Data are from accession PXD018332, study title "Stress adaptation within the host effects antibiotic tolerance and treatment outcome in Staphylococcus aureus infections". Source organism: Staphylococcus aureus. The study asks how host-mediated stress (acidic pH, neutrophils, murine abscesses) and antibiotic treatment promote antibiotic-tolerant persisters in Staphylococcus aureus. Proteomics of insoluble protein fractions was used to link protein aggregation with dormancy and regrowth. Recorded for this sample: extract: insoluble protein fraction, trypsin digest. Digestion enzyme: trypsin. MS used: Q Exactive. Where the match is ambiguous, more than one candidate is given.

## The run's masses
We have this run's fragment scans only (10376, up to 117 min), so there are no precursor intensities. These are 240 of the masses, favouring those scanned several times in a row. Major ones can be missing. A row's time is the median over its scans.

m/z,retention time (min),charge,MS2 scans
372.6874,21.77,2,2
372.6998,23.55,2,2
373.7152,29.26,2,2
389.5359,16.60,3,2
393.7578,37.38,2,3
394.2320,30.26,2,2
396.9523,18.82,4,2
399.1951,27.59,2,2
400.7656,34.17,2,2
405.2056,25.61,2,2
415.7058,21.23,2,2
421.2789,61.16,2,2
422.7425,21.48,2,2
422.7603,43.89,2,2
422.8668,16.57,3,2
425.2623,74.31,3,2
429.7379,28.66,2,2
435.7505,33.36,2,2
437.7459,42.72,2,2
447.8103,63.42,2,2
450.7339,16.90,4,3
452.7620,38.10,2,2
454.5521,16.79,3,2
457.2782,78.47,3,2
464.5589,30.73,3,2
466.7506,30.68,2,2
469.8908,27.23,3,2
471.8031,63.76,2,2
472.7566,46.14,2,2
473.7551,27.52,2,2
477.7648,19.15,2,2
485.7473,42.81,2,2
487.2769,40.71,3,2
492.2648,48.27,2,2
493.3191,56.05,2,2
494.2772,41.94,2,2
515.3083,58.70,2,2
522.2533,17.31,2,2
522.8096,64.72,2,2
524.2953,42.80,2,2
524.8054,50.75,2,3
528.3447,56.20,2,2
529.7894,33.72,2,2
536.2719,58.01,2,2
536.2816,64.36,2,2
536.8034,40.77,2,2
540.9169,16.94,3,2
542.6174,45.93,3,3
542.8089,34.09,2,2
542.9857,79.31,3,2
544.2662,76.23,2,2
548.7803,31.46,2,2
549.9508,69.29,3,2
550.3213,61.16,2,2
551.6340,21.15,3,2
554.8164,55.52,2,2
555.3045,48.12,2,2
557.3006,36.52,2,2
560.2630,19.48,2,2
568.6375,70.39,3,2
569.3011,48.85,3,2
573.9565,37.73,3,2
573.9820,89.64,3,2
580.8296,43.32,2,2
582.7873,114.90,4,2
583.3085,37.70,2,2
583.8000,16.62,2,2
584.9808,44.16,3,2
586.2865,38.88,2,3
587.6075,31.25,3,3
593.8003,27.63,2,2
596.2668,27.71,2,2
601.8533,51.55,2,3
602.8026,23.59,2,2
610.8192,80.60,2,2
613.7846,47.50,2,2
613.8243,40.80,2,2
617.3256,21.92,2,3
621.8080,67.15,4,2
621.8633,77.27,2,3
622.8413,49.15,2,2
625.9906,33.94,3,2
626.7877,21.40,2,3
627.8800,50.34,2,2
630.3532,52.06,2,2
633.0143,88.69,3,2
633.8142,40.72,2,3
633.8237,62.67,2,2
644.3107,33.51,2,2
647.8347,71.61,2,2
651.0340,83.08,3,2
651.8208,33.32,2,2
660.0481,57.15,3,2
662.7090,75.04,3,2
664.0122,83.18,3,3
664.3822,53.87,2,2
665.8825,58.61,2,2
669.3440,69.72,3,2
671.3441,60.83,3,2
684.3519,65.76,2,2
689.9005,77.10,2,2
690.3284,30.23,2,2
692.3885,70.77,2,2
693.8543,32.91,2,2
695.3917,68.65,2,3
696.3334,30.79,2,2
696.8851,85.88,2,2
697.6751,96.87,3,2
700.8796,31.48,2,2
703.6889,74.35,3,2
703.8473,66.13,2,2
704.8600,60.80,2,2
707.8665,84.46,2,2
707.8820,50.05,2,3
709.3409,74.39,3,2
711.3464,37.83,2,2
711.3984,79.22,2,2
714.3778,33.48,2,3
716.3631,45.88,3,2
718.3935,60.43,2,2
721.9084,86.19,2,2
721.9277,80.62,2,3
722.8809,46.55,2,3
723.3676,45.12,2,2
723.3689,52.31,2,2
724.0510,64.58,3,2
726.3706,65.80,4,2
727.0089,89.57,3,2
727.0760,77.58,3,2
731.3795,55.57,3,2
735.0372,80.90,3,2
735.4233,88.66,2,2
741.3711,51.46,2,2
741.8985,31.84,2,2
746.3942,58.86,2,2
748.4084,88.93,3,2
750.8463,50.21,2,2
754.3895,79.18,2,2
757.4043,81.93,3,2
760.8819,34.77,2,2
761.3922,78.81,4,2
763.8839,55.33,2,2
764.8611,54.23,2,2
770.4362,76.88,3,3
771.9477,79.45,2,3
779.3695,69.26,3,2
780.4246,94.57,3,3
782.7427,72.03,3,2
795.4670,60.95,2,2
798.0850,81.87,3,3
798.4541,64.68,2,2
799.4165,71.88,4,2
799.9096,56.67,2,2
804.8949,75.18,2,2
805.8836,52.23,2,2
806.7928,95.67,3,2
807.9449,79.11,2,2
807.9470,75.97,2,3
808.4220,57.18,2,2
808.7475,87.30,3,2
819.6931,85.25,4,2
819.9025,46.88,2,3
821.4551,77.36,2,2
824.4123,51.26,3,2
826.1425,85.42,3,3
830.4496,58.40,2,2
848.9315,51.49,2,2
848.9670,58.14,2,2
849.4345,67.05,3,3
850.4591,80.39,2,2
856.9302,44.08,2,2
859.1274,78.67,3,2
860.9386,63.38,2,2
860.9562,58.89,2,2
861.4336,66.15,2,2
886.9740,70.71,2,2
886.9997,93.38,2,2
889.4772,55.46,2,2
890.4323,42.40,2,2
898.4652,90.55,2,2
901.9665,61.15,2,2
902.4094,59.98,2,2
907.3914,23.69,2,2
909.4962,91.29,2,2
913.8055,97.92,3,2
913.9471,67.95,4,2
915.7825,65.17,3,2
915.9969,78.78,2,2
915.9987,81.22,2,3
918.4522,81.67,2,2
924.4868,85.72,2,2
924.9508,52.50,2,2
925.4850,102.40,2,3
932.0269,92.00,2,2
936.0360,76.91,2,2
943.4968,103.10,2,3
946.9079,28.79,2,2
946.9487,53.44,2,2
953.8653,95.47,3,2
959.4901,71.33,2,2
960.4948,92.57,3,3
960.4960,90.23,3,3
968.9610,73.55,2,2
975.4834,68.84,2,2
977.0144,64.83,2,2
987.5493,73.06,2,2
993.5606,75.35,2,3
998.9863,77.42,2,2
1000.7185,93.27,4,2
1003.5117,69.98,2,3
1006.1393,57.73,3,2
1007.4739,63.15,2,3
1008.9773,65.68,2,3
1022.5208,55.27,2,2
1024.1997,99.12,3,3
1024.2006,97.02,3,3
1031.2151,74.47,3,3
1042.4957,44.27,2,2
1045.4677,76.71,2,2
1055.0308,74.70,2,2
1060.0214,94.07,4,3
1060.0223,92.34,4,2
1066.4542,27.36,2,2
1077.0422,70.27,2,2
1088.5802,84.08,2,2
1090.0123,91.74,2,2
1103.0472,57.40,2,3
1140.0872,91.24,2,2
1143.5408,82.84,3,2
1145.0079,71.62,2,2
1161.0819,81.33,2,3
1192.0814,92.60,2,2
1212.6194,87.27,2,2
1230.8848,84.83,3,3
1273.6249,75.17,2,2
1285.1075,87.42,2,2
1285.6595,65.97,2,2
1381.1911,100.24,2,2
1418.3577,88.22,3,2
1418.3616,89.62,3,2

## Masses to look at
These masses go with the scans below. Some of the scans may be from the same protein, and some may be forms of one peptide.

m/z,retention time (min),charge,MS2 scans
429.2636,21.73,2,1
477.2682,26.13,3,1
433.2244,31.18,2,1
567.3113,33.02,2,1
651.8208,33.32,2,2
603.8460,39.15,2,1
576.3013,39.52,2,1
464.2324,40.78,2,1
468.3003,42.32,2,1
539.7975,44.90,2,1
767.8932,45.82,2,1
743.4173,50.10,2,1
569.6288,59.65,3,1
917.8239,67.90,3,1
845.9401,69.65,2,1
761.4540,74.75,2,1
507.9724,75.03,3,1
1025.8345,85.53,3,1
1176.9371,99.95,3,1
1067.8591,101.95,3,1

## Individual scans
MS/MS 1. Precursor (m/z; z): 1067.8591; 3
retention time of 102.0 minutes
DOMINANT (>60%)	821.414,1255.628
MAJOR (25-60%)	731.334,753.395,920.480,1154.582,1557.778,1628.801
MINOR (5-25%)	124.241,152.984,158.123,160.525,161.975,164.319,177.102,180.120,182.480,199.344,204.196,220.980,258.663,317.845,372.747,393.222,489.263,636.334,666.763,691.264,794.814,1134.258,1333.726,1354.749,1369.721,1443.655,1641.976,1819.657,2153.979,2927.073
Peak labels:
mz,ion
489.263,y4
636.334,y5
753.395,b8-H2O
821.414,y7
920.480,y8
1154.582,y10
1255.628,y11
1443.655,b16-H2O
Peptide call: LTIGSPAMATGGMGDTLAGMITSFVGQFDNLK (0.60)
Protein: ADP-dependent (S)-NAD(P)H-hydrate dehydratase (nnrD, A0A0D1GYV5), if the peptide is right

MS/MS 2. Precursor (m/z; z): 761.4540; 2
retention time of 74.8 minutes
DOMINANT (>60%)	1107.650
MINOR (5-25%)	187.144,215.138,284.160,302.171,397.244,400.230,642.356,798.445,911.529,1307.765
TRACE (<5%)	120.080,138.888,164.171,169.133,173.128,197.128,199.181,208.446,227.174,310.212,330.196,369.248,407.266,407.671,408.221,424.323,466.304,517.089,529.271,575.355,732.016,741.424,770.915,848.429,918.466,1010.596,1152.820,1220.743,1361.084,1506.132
Peak labels:
mz,ion
187.144,a2
197.128,b2-H2O
215.138,b2
284.160,b3-H2O
302.171,b3
310.212,int(IPV)
369.248,int(VIGV)
397.244,b4-H2O
400.230,y4
466.304,int(PVIGV)
529.271,y5
642.356,y6
741.424,y7
798.445,y8
911.529,y9
1010.596,y10
1107.650,y11
1220.743,y12
1307.765,y13
Peptide call: TLSIPVIGVIEPGAR (0.99)
Protein: Glutamate racemase (murI, P63637)

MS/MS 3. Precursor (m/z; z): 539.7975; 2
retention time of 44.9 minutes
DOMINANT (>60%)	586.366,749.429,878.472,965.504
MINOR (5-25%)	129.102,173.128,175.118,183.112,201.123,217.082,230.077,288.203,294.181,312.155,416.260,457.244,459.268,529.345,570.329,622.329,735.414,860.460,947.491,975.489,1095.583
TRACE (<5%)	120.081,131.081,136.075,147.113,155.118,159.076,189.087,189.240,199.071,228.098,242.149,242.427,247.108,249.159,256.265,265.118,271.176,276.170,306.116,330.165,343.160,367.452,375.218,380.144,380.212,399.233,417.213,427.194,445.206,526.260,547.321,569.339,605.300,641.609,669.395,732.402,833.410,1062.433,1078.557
Peak labels:
mz,ion
136.075,Imm-Y
173.128,a2
175.118,y1
183.112,b2-H2O
189.087,int(SE-CO)
199.071,int(SE-H2O)
201.123,b2
217.082,int(SE)
242.149,int(LQ)
271.176,y2-NH3
288.203,y2
312.155,b3-H2O
330.165,b3
375.218,y6++
380.144,int(SEY)
399.233,y3-NH3
416.260,y3
529.345,y4
569.339,y5-NH3
586.366,y5
732.402,y6-NH3
749.429,y6
860.460,y7-H2O
878.472,y7
947.491,y8-H2O
965.504,y8
Peptide call: LSEYGLQLR (0.99)
Protein: Small ribosomal subunit protein uS4 (rpsD, P66562)
Probably co-isolated: ASSFKPTNNVIYFK/3 at m/z 539.29, with y1 147.113, b2 159.076, y2 294.181, y3 457.244, y4 570.329, y5 669.395, b8 833.410, y9 1095.583

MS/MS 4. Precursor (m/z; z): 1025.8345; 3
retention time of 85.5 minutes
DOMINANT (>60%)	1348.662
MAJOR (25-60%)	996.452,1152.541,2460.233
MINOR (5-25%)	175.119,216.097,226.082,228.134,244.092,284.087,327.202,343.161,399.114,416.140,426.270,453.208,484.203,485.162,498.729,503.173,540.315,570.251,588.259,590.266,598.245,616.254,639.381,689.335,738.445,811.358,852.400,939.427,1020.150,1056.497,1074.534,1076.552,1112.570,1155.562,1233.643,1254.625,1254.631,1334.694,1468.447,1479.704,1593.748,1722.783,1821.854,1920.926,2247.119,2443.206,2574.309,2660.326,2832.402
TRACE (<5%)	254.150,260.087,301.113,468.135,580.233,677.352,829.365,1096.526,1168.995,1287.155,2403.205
Peak labels:
mz,ion
175.119,y1
216.097,a2
226.082,b2-H2O
228.134,int(VQ)
244.092,b2
254.150,int(PVG)
260.087,int(GDS)
284.087,b3-NH3
301.113,b3
327.202,int(VVQ)
343.161,int(VEN)
399.114,b4-NH3
416.140,b4
426.270,int(VVQV)
453.208,y3
485.162,b5-H2O
498.729,y8++
503.173,b5
588.259,a6
590.266,y4
598.245,b6-H2O
616.254,b6
689.335,y5
811.358,b9-H2O
829.365,b9
852.400,y6
939.427,y7
996.452,y8
1020.150,parent-NH3+++
1056.497,b11
1074.534,y19++
1152.541,y10
1155.562,b12
1254.631,b13
1287.155,y24++
1348.662,y12
1479.704,y13
1593.748,y14
1722.783,y15
1821.854,y16
1920.926,y17
2247.119,y20
2403.205,y22
2443.206,y23-NH3
2460.233,y23
2660.326,y25
2832.402,y27
Peptide call: NEGDSIGGVVQVVVENMPVGVGSYVHYDR (0.99)
Protein: Chorismate synthase (aroC, P63613)

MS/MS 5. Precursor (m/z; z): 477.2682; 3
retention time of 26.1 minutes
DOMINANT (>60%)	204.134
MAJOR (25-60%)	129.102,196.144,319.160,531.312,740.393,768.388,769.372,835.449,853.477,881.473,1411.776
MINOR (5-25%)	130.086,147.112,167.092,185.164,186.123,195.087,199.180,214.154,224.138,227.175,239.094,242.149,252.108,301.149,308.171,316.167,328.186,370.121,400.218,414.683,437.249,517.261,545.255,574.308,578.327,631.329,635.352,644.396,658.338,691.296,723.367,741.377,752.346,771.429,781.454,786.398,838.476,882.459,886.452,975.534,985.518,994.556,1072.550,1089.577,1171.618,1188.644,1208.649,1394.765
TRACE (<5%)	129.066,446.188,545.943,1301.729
Peak labels:
mz,ion
129.102,y1-H2O
130.086,y1-NH3
147.112,y1
167.092,int(HG-CO)
186.123,y2-H2O
195.087,int(HG)
199.180,int(IL-CO)
204.134,y2
214.154,a2
224.138,b2-H2O
227.175,int(IL)
242.149,b2
252.108,int(NH)
301.149,y3-H2O
308.171,int(GHI)
316.167,b6-H2O++
319.160,y3
328.186,int(LVD)
400.218,y4-H2O
437.249,b4-H2O
446.188,int(NHGH)
531.312,y5
574.308,b5-H2O
631.329,b6-H2O
644.396,y6
768.388,b7-H2O
769.372,b7-NH3
781.454,y7
786.398,b7
838.476,y8
881.473,b8-H2O
882.459,b8-NH3
975.534,y9
994.556,b9-H2O
1072.550,y10-NH3
1089.577,y10
1171.618,y11-NH3
1188.644,y11
1208.649,b11-H2O
1301.729,y12
Peptide call: QLVNHGHILVDGK (0.99)
Protein: Small ribosomal subunit protein uS4 (rpsD, P66562)

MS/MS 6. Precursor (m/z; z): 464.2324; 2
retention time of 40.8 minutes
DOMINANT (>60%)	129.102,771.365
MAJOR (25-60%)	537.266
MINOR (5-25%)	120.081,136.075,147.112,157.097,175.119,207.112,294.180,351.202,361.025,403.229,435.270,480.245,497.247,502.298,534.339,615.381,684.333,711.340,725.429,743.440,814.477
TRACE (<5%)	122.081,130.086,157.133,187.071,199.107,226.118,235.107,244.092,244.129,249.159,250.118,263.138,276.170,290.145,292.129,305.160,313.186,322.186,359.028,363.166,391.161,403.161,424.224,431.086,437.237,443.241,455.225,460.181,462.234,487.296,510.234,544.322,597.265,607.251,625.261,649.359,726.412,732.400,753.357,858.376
Peak labels:
mz,ion
120.081,Imm-F
129.102,a2
130.086,y1-NH3
147.112,y1
157.097,b2
187.071,int(GE)
207.112,int(SF-CO)
226.118,b3-H2O
235.107,int(SF)
244.092,int(GEG)
244.129,b3
276.170,y2-H2O
292.129,int(SFG)
294.180,y2
351.202,y3
391.161,int(FGEG)
455.225,parent-H2O++
462.234,y4-H2O
480.245,y4
537.266,y5
684.333,y6
753.357,y7-H2O
771.365,y7
Peptide call: GVSFGEGFK (0.99)
Protein: Chorismate synthase (aroC, P63613)
Probably co-isolated: LAQLVIDR/2 at m/z 464.28, with y1 175.119, y2 290.145, b3 313.186, y3 403.229, y4 502.298, y5 615.381, y6 743.440, y7 814.477

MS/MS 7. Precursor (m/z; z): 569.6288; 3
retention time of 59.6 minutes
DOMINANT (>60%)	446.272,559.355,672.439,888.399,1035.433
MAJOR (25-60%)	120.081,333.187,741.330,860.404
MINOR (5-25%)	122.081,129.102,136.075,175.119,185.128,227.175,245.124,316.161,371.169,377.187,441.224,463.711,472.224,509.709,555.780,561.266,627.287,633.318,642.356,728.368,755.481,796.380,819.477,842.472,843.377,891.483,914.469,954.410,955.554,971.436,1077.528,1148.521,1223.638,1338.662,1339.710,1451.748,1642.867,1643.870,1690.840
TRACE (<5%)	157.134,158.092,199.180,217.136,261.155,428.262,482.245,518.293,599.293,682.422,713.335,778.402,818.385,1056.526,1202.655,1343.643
Peak labels:
mz,ion
120.081,Imm-F
157.134,int(LA-CO)
158.092,y1-NH3
175.119,y1
185.128,int(LA)
199.180,int(IL-CO)
227.175,int(IL)
245.124,y2-NH3
316.161,y3-NH3
333.187,y3
371.169,b7++
428.262,y4-H2O
441.224,b4
446.272,y4
509.709,b9-NH3++
559.355,y5
599.293,a6
627.287,b6
672.439,y6
713.335,a7
741.330,b7
755.481,y7-CH4SO
819.477,y7
860.404,a8
888.399,b8
971.436,b9-CH4SO
1035.433,b9
1148.521,b10
1202.655,y11-CH4SO
1339.710,y12-CH4SO
Peptide call: FGVHGENFM[Oxidation]ILLASR (0.99)
Protein: Small ribosomal subunit protein uS4 (rpsD, P66562)

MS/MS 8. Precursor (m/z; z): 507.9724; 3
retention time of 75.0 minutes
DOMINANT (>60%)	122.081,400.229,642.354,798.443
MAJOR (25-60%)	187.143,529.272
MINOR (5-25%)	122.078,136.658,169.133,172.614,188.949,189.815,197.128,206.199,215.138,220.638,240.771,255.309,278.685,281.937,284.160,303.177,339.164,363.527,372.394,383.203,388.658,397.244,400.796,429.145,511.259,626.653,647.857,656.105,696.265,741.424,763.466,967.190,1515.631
Same neutral mass as scan 2, at another charge and at about the same time. Shared peaks include scan 2's b2, y4, y5, y6, y7 and y8.
Peak labels:
mz,ion
187.143,a2
197.128,b2-H2O
215.138,b2
284.160,b3-H2O
303.177,y3
383.203,y4-NH3
397.244,b4-H2O
400.229,y4
511.259,y5-H2O
529.272,y5
642.354,y6
741.424,y7
763.466,b8-H2O
798.443,y8
Peptide call: TLSIPVIGVIEPGAR (0.99)
Protein: Glutamate racemase (murI, P63637)

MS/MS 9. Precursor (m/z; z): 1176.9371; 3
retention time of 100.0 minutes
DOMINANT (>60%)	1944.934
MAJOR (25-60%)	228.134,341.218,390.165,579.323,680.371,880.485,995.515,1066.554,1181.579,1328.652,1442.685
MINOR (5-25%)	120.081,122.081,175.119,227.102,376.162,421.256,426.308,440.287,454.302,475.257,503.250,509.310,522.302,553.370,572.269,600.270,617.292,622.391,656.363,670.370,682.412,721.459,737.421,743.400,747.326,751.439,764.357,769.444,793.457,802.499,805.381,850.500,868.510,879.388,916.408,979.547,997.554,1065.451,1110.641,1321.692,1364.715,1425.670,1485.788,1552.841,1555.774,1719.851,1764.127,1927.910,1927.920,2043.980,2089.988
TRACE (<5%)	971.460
Peak labels:
mz,ion
120.081,Imm-F
175.119,y1
227.102,int(PE)
228.134,b2
341.218,b3
376.162,int(NNF)
390.165,int(PEY)
421.256,y3
426.308,a4
440.287,int(NIIV)
454.302,b4
503.250,int(PEYL)
522.302,y4
553.370,b5
579.323,y5
617.292,int(PEYLN)
680.371,y6
682.412,b6
751.439,b7-H2O
764.357,int(PEYLNF)
769.444,b7
793.457,y7
850.500,b8-H2O
868.510,b8
880.485,y8
979.547,b9-H2O
995.515,y9
997.554,b9
1066.554,y10
1110.641,b10
1181.579,y11
1321.692,b12-NH3
1328.652,y12
1425.670,y13-NH3
1442.685,y13
1485.788,b13
1555.774,y14
1927.910,y17-NH3
1944.934,y17
Peptide call: LNIIVESVEINNFVPEYLNFDADSLTGTFVR (0.99)
Protein: Small ribosomal subunit protein uS4 (rpsD, P66562)

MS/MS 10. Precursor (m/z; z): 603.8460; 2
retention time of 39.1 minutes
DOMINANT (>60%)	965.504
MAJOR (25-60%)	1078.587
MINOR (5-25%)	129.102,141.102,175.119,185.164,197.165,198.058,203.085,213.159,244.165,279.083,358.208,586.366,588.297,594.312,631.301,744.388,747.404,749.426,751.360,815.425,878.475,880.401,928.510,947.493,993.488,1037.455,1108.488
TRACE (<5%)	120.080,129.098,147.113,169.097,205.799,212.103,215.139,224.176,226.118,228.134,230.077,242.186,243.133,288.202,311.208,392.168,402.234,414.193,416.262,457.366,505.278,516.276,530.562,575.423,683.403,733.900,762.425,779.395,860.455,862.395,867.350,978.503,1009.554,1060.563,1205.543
Against scan 3, this peptide measures about 128.10 Da heavier. The peaks in common include that scan's y1, y2, y3, y5, y6, y7 and y8.
Peak labels:
mz,ion
175.119,y1
224.176,b2-H2O
242.186,b2
288.202,y2
311.208,b3-H2O
416.262,y3
586.366,y5
749.426,y6
860.455,y7-H2O
878.475,y7
947.493,y8-H2O
965.504,y8
1078.587,y9
Peptide call: KLSEYGLQLR (0.99)
Protein: Small ribosomal subunit protein uS4 (rpsD, P66562)

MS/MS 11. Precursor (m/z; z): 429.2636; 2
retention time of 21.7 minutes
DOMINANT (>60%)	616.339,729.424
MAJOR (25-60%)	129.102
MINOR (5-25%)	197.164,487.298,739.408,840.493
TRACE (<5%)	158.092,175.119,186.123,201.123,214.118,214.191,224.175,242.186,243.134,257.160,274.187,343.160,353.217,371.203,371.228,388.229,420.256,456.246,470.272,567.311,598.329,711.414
Peak labels:
mz,ion
158.092,y1-NH3
175.119,y1
186.123,int(VN-CO)
214.118,int(VN)
214.191,a2
224.175,b2-H2O
242.186,b2
243.134,int(LE)
257.160,y2-NH3
274.187,y2
343.160,int(EVN)
353.217,b3-H2O
371.203,y3-NH3
371.228,b3
388.229,y3
420.256,parent-H2O++
456.246,int(LEVN)
470.272,y4-NH3
487.298,y4
567.311,b5-NH3
598.329,y5-H2O
616.339,y5
711.414,y6-H2O
729.424,y6
Peptide call: KLEVNVR (0.99)
Protein: Alkaline shock response membrane anchor protein AmaP (NCTC8317_02132, A0AB74Q4R5)

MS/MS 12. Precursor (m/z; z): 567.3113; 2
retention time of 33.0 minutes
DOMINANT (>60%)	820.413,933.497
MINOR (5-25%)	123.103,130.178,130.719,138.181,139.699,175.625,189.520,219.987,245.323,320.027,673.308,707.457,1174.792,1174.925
Peak labels:
mz,ion
820.413,y8
933.497,y9
Peptide call: TVISSGLETAR (0.60)
Protein: Glutamate racemase (murI, P63637), if the peptide is right

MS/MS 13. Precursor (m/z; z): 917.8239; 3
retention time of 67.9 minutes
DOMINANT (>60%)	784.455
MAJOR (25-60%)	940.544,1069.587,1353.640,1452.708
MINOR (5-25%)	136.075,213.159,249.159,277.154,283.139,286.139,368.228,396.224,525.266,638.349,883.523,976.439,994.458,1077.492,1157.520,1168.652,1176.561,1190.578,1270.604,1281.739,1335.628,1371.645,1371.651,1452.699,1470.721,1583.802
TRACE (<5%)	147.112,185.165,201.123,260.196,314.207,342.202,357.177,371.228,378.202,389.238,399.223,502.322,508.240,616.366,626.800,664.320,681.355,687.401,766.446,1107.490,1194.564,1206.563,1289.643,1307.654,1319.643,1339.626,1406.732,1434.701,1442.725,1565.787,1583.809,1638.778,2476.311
Peak labels:
mz,ion
136.075,Imm-Y
147.112,y1
185.165,int(VI-CO)
201.123,int(TV)
213.159,int(VI)
249.159,a2
260.196,y2
277.154,b2
283.139,int(GPQ)
286.139,int(VEG)
314.207,int(LTV)
342.202,int(IVE)
357.177,int(NLE)
371.228,y3-H2O
378.202,b3
389.238,y3
396.224,int(GPQL)
399.223,int(IVEG)
502.322,y4
525.266,int(PANLE)
616.366,y5
626.800,b12-H2O++
638.349,int(PANLEI)
687.401,y6
766.446,y7-H2O
784.455,y7
883.523,y8
940.544,y9
1069.587,y10
1157.520,b11
1168.652,y11
1270.604,b12
1281.739,y12
1353.640,b13-H2O
1371.651,b13
1442.725,a14
1452.708,b14-H2O
1470.721,b14
1565.787,b15-H2O
1583.809,b15
Peptide call: YLTSGESHGPQLTVIVEGVPANLEIK (0.99)
Protein: a variant or close relative of Chorismate synthase (aroC, P63613)

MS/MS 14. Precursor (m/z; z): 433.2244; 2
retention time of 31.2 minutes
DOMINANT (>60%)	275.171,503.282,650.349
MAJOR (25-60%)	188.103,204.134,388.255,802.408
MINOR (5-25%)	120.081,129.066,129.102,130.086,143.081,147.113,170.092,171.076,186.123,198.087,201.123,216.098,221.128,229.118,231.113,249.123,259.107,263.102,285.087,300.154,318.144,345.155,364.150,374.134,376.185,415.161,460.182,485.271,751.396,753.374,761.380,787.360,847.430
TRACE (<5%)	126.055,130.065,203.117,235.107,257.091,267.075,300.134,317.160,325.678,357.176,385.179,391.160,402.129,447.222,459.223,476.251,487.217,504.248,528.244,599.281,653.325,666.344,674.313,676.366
Peak labels:
mz,ion
120.081,Imm-F
129.066,int(AG)
129.102,y1-H2O
130.086,y1-NH3
147.113,y1
186.123,y2-H2O
188.103,a2
198.087,b2-H2O
201.123,int(DI-CO)
204.134,y2
216.098,b2
221.128,int(TF-CO)
229.118,int(DI)
231.113,int(TF-H2O)
235.107,int(FD-CO)
249.123,int(TF)
263.102,int(FD)
275.171,y3
300.154,int(DIA)
325.678,y6++
345.155,b3-H2O
357.176,int(DIAG)
364.150,int(TFD)
376.185,int(FDI)
388.255,y4
447.222,int(FDIA)
460.182,b4-H2O
485.271,y5-H2O
503.282,y5
650.349,y6
751.396,y7
Peptide call: NTFDIAGK (0.99)
Protein: Small ribosomal subunit protein uS4 (rpsD, P66562)

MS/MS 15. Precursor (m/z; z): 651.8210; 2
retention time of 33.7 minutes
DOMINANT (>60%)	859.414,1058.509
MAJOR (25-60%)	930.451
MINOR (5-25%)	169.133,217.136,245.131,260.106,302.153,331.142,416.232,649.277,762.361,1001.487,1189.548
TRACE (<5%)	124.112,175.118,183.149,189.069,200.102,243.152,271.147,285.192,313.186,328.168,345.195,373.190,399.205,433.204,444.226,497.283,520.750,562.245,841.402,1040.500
Peak labels:
mz,ion
175.118,y1
189.069,int(MG)
200.102,int(GAA)
217.136,a2
245.131,b2
260.106,int(MGA)
302.153,b3
331.142,int(MGAA)
345.195,a4
373.190,b4
416.232,a5
433.204,y3
444.226,b5
520.750,y10-H2O++
562.245,y4
649.277,y5
762.361,y6
841.402,y7-H2O
859.414,y7
930.451,y8
1001.487,y9
1040.500,y10-H2O
1058.509,y10
1189.548,y11
Peptide call: IMGAAPISEEER (0.99)
Protein: Chorismate synthase (aroC, P63613)

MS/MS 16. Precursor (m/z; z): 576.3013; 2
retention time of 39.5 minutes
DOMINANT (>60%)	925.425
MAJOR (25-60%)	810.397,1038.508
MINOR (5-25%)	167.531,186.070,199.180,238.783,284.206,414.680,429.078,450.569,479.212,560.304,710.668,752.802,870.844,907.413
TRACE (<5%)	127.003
Peak labels:
mz,ion
199.180,a2
479.212,int(LDSY)
560.304,y5
810.397,y7
907.413,y8-H2O
925.425,y8
1038.508,y9
Peptide call: ILDSYLENGK (0.90)
Protein: NERD domain-containing protein (SAMEA1531725_02478, A0AAJ4YZ26)

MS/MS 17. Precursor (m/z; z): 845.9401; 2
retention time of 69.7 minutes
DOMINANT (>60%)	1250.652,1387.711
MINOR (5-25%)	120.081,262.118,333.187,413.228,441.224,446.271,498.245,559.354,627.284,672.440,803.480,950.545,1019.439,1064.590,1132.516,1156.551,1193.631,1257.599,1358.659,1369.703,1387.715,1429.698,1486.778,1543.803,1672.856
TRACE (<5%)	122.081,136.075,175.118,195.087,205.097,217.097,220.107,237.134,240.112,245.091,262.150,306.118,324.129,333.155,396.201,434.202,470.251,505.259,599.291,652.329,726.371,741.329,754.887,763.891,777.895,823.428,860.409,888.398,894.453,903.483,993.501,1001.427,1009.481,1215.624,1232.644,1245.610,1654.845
Against scan 7, this peptide measures about 16.00 Da lighter. The peaks in common include scan 7's b6, b7, b8, y1, y3, y4, y5 and y6. Moved by the same mass: scan 7's b9 to 1019.439, b10 to 1132.516, y7 to 803.480.
Peak labels:
mz,ion
120.081,Imm-F
175.118,y1
195.087,int(HG)
205.097,b2
237.134,int(VH)
262.118,int(NF)
262.150,y2
306.118,int(HGE-H2O)
324.129,int(HGE)
333.187,y3
413.228,a4
441.224,b4
446.271,y4
470.251,a5
498.245,b5
559.354,y5
599.291,a6
627.284,b6
672.440,y6
741.329,b7
763.891,y14-NH3++
803.480,y7
860.409,a8
888.398,b8
950.545,y8
1001.427,b9-H2O
1019.439,b9
1064.590,y9
1132.516,b10
1193.631,y10
1232.644,y11-H2O
1245.610,b11
1250.652,y11
1369.703,y12-H2O
1387.715,y12
1486.778,y13
1543.803,y14
Peptide call: FGVHGENFMILLASR (0.99)
Protein: Small ribosomal subunit protein uS4 (rpsD, P66562)

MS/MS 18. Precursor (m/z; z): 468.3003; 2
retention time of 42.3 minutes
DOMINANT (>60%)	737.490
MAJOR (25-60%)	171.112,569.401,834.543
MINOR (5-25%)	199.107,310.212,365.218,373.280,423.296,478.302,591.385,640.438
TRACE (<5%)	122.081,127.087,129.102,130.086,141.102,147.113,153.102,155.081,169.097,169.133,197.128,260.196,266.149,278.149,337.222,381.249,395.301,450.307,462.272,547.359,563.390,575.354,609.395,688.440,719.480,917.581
Peak labels:
mz,ion
129.102,y1-H2O
130.086,y1-NH3
141.102,int(PA-CO)
147.113,y1
169.097,int(PA)
169.133,int(PV-CO)
171.112,a2
197.128,int(PV)
199.107,b2
260.196,y2
266.149,int(PPA)
278.149,b3-H2O
310.212,int(PVL)
365.218,int(PAPV)
373.280,y3
381.249,int(APVL)
423.296,int(PVLL)
462.272,int(PPAPV)
478.302,int(PAPVL)
569.401,y5
575.354,int(PPAPVL)
591.385,int(PAPVLL)
640.438,y6
737.490,y7
834.543,y8
Peptide call: TPPAPVLLK (0.99)
Protein: Large ribosomal subunit protein uL11 (rplK, P0A0F1)

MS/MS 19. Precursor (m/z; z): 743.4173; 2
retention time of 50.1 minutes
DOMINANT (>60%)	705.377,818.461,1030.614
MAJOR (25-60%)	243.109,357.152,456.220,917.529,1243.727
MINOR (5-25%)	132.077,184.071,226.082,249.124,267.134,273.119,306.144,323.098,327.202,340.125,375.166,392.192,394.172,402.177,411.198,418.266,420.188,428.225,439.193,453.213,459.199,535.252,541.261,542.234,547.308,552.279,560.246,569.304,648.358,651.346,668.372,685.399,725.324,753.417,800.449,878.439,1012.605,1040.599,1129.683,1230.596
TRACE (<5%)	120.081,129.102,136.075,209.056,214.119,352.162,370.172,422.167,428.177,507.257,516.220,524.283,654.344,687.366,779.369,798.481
Peak labels:
mz,ion
129.102,y1-H2O
214.119,int(NV)
226.082,b2-NH3
243.109,b2
327.202,int(NVL)
340.125,b3-NH3
357.152,b3
418.266,y4
428.225,a4
439.193,b4-NH3
456.220,b4
547.308,y5
552.279,b5-NH3
569.304,b5
648.358,y6
651.346,b6-NH3
668.372,b6
687.366,y7-H2O
705.377,y7
800.449,y8-H2O
818.461,y8
917.529,y9
1012.605,y10-H2O
1030.614,y10
1129.683,y11
1243.727,y12
Peptide call: NQNVLVLGTEGTIK (0.99)
Protein: Glutamate racemase (murI, P63637)

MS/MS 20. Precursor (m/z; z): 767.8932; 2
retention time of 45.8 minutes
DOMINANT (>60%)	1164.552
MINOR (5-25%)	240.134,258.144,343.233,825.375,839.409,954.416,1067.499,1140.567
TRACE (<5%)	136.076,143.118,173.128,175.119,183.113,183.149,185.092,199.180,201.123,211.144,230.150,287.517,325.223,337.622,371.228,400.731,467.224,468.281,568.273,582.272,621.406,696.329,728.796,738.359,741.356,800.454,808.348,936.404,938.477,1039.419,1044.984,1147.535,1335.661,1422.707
Peak labels:
mz,ion
136.076,Imm-Y
173.128,a2
175.119,y1
183.113,b2-H2O
183.149,int(IP-CO)
201.123,b2
211.144,int(IP)
230.150,a3
240.134,b3-H2O
258.144,b3
343.233,a4
371.228,b4
467.224,y3
468.281,b5
568.273,y4
696.329,y5
808.348,y6-NH3
825.375,y6
936.404,y7-H2O
954.416,y7
1067.499,y8
1147.535,y9-NH3
1164.552,y9
Peptide call: LSGIPIEEQTYER (0.99)
Protein: ADP-dependent (S)-NAD(P)H-hydrate dehydratase (nnrD, A0A0D1GYV5)

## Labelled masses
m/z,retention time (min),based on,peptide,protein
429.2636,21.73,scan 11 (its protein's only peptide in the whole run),KLEVNVR,Alkaline shock response membrane anchor protein AmaP (A0AB74Q4R5) (rests on one peptide)
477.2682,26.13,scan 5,QLVNHGHILVDGK,rpsD
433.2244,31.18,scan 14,NTFDIAGK,rpsD
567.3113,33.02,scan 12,TVISSGLETAR (uncertain),"murI, if the peptide is right"
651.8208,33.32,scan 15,IMGAAPISEEER,aroC
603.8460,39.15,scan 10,KLSEYGLQLR,rpsD
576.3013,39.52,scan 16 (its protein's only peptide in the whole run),ILDSYLENGK,NERD domain-containing protein (A0AAJ4YZ26) (rests on one peptide)
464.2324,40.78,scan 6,GVSFGEGFK,aroC
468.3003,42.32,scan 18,TPPAPVLLK,rplK
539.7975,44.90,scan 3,LSEYGLQLR,rpsD
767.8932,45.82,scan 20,LSGIPIEEQTYER,nnrD
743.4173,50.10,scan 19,NQNVLVLGTEGTIK,murI
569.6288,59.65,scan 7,FGVHGENFM[Oxidation]ILLASR,rpsD
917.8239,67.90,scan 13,YLTSGESHGPQLTVIVEGVPANLEIK,a variant or close relative of aroC
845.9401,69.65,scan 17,FGVHGENFMILLASR,rpsD
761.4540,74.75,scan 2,TLSIPVIGVIEPGAR,murI
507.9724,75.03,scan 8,TLSIPVIGVIEPGAR,murI
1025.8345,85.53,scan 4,NEGDSIGGVVQVVVENMPVGVGSYVHYDR,aroC
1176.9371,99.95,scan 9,LNIIVESVEINNFVPEYLNFDADSLTGTFVR,rpsD
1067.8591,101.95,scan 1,LTIGSPAMATGGMGDTLAGMITSFVGQFDNLK (uncertain),"nnrD, if the peptide is right"

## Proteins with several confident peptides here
- Scans 2, 8 and 19: 2 peptides of Glutamate racemase (murI, P63637). These scans cover residues 86-100 and 108-121 of its 266 residues. Scan 12 may belong here too.
- Scans 3, 5, 7, 9, 10, 14 and 17: 6 peptides of Small ribosomal subunit protein uS4 (rpsD, P66562). These scans cover residues 43-52, 70-77, 79-93, 112-124 and 148-178 of its 200 residues.
- Scans 4, 6, 13 and 15: 4 peptides of Chorismate synthase (aroC, P63613) or of its close relatives.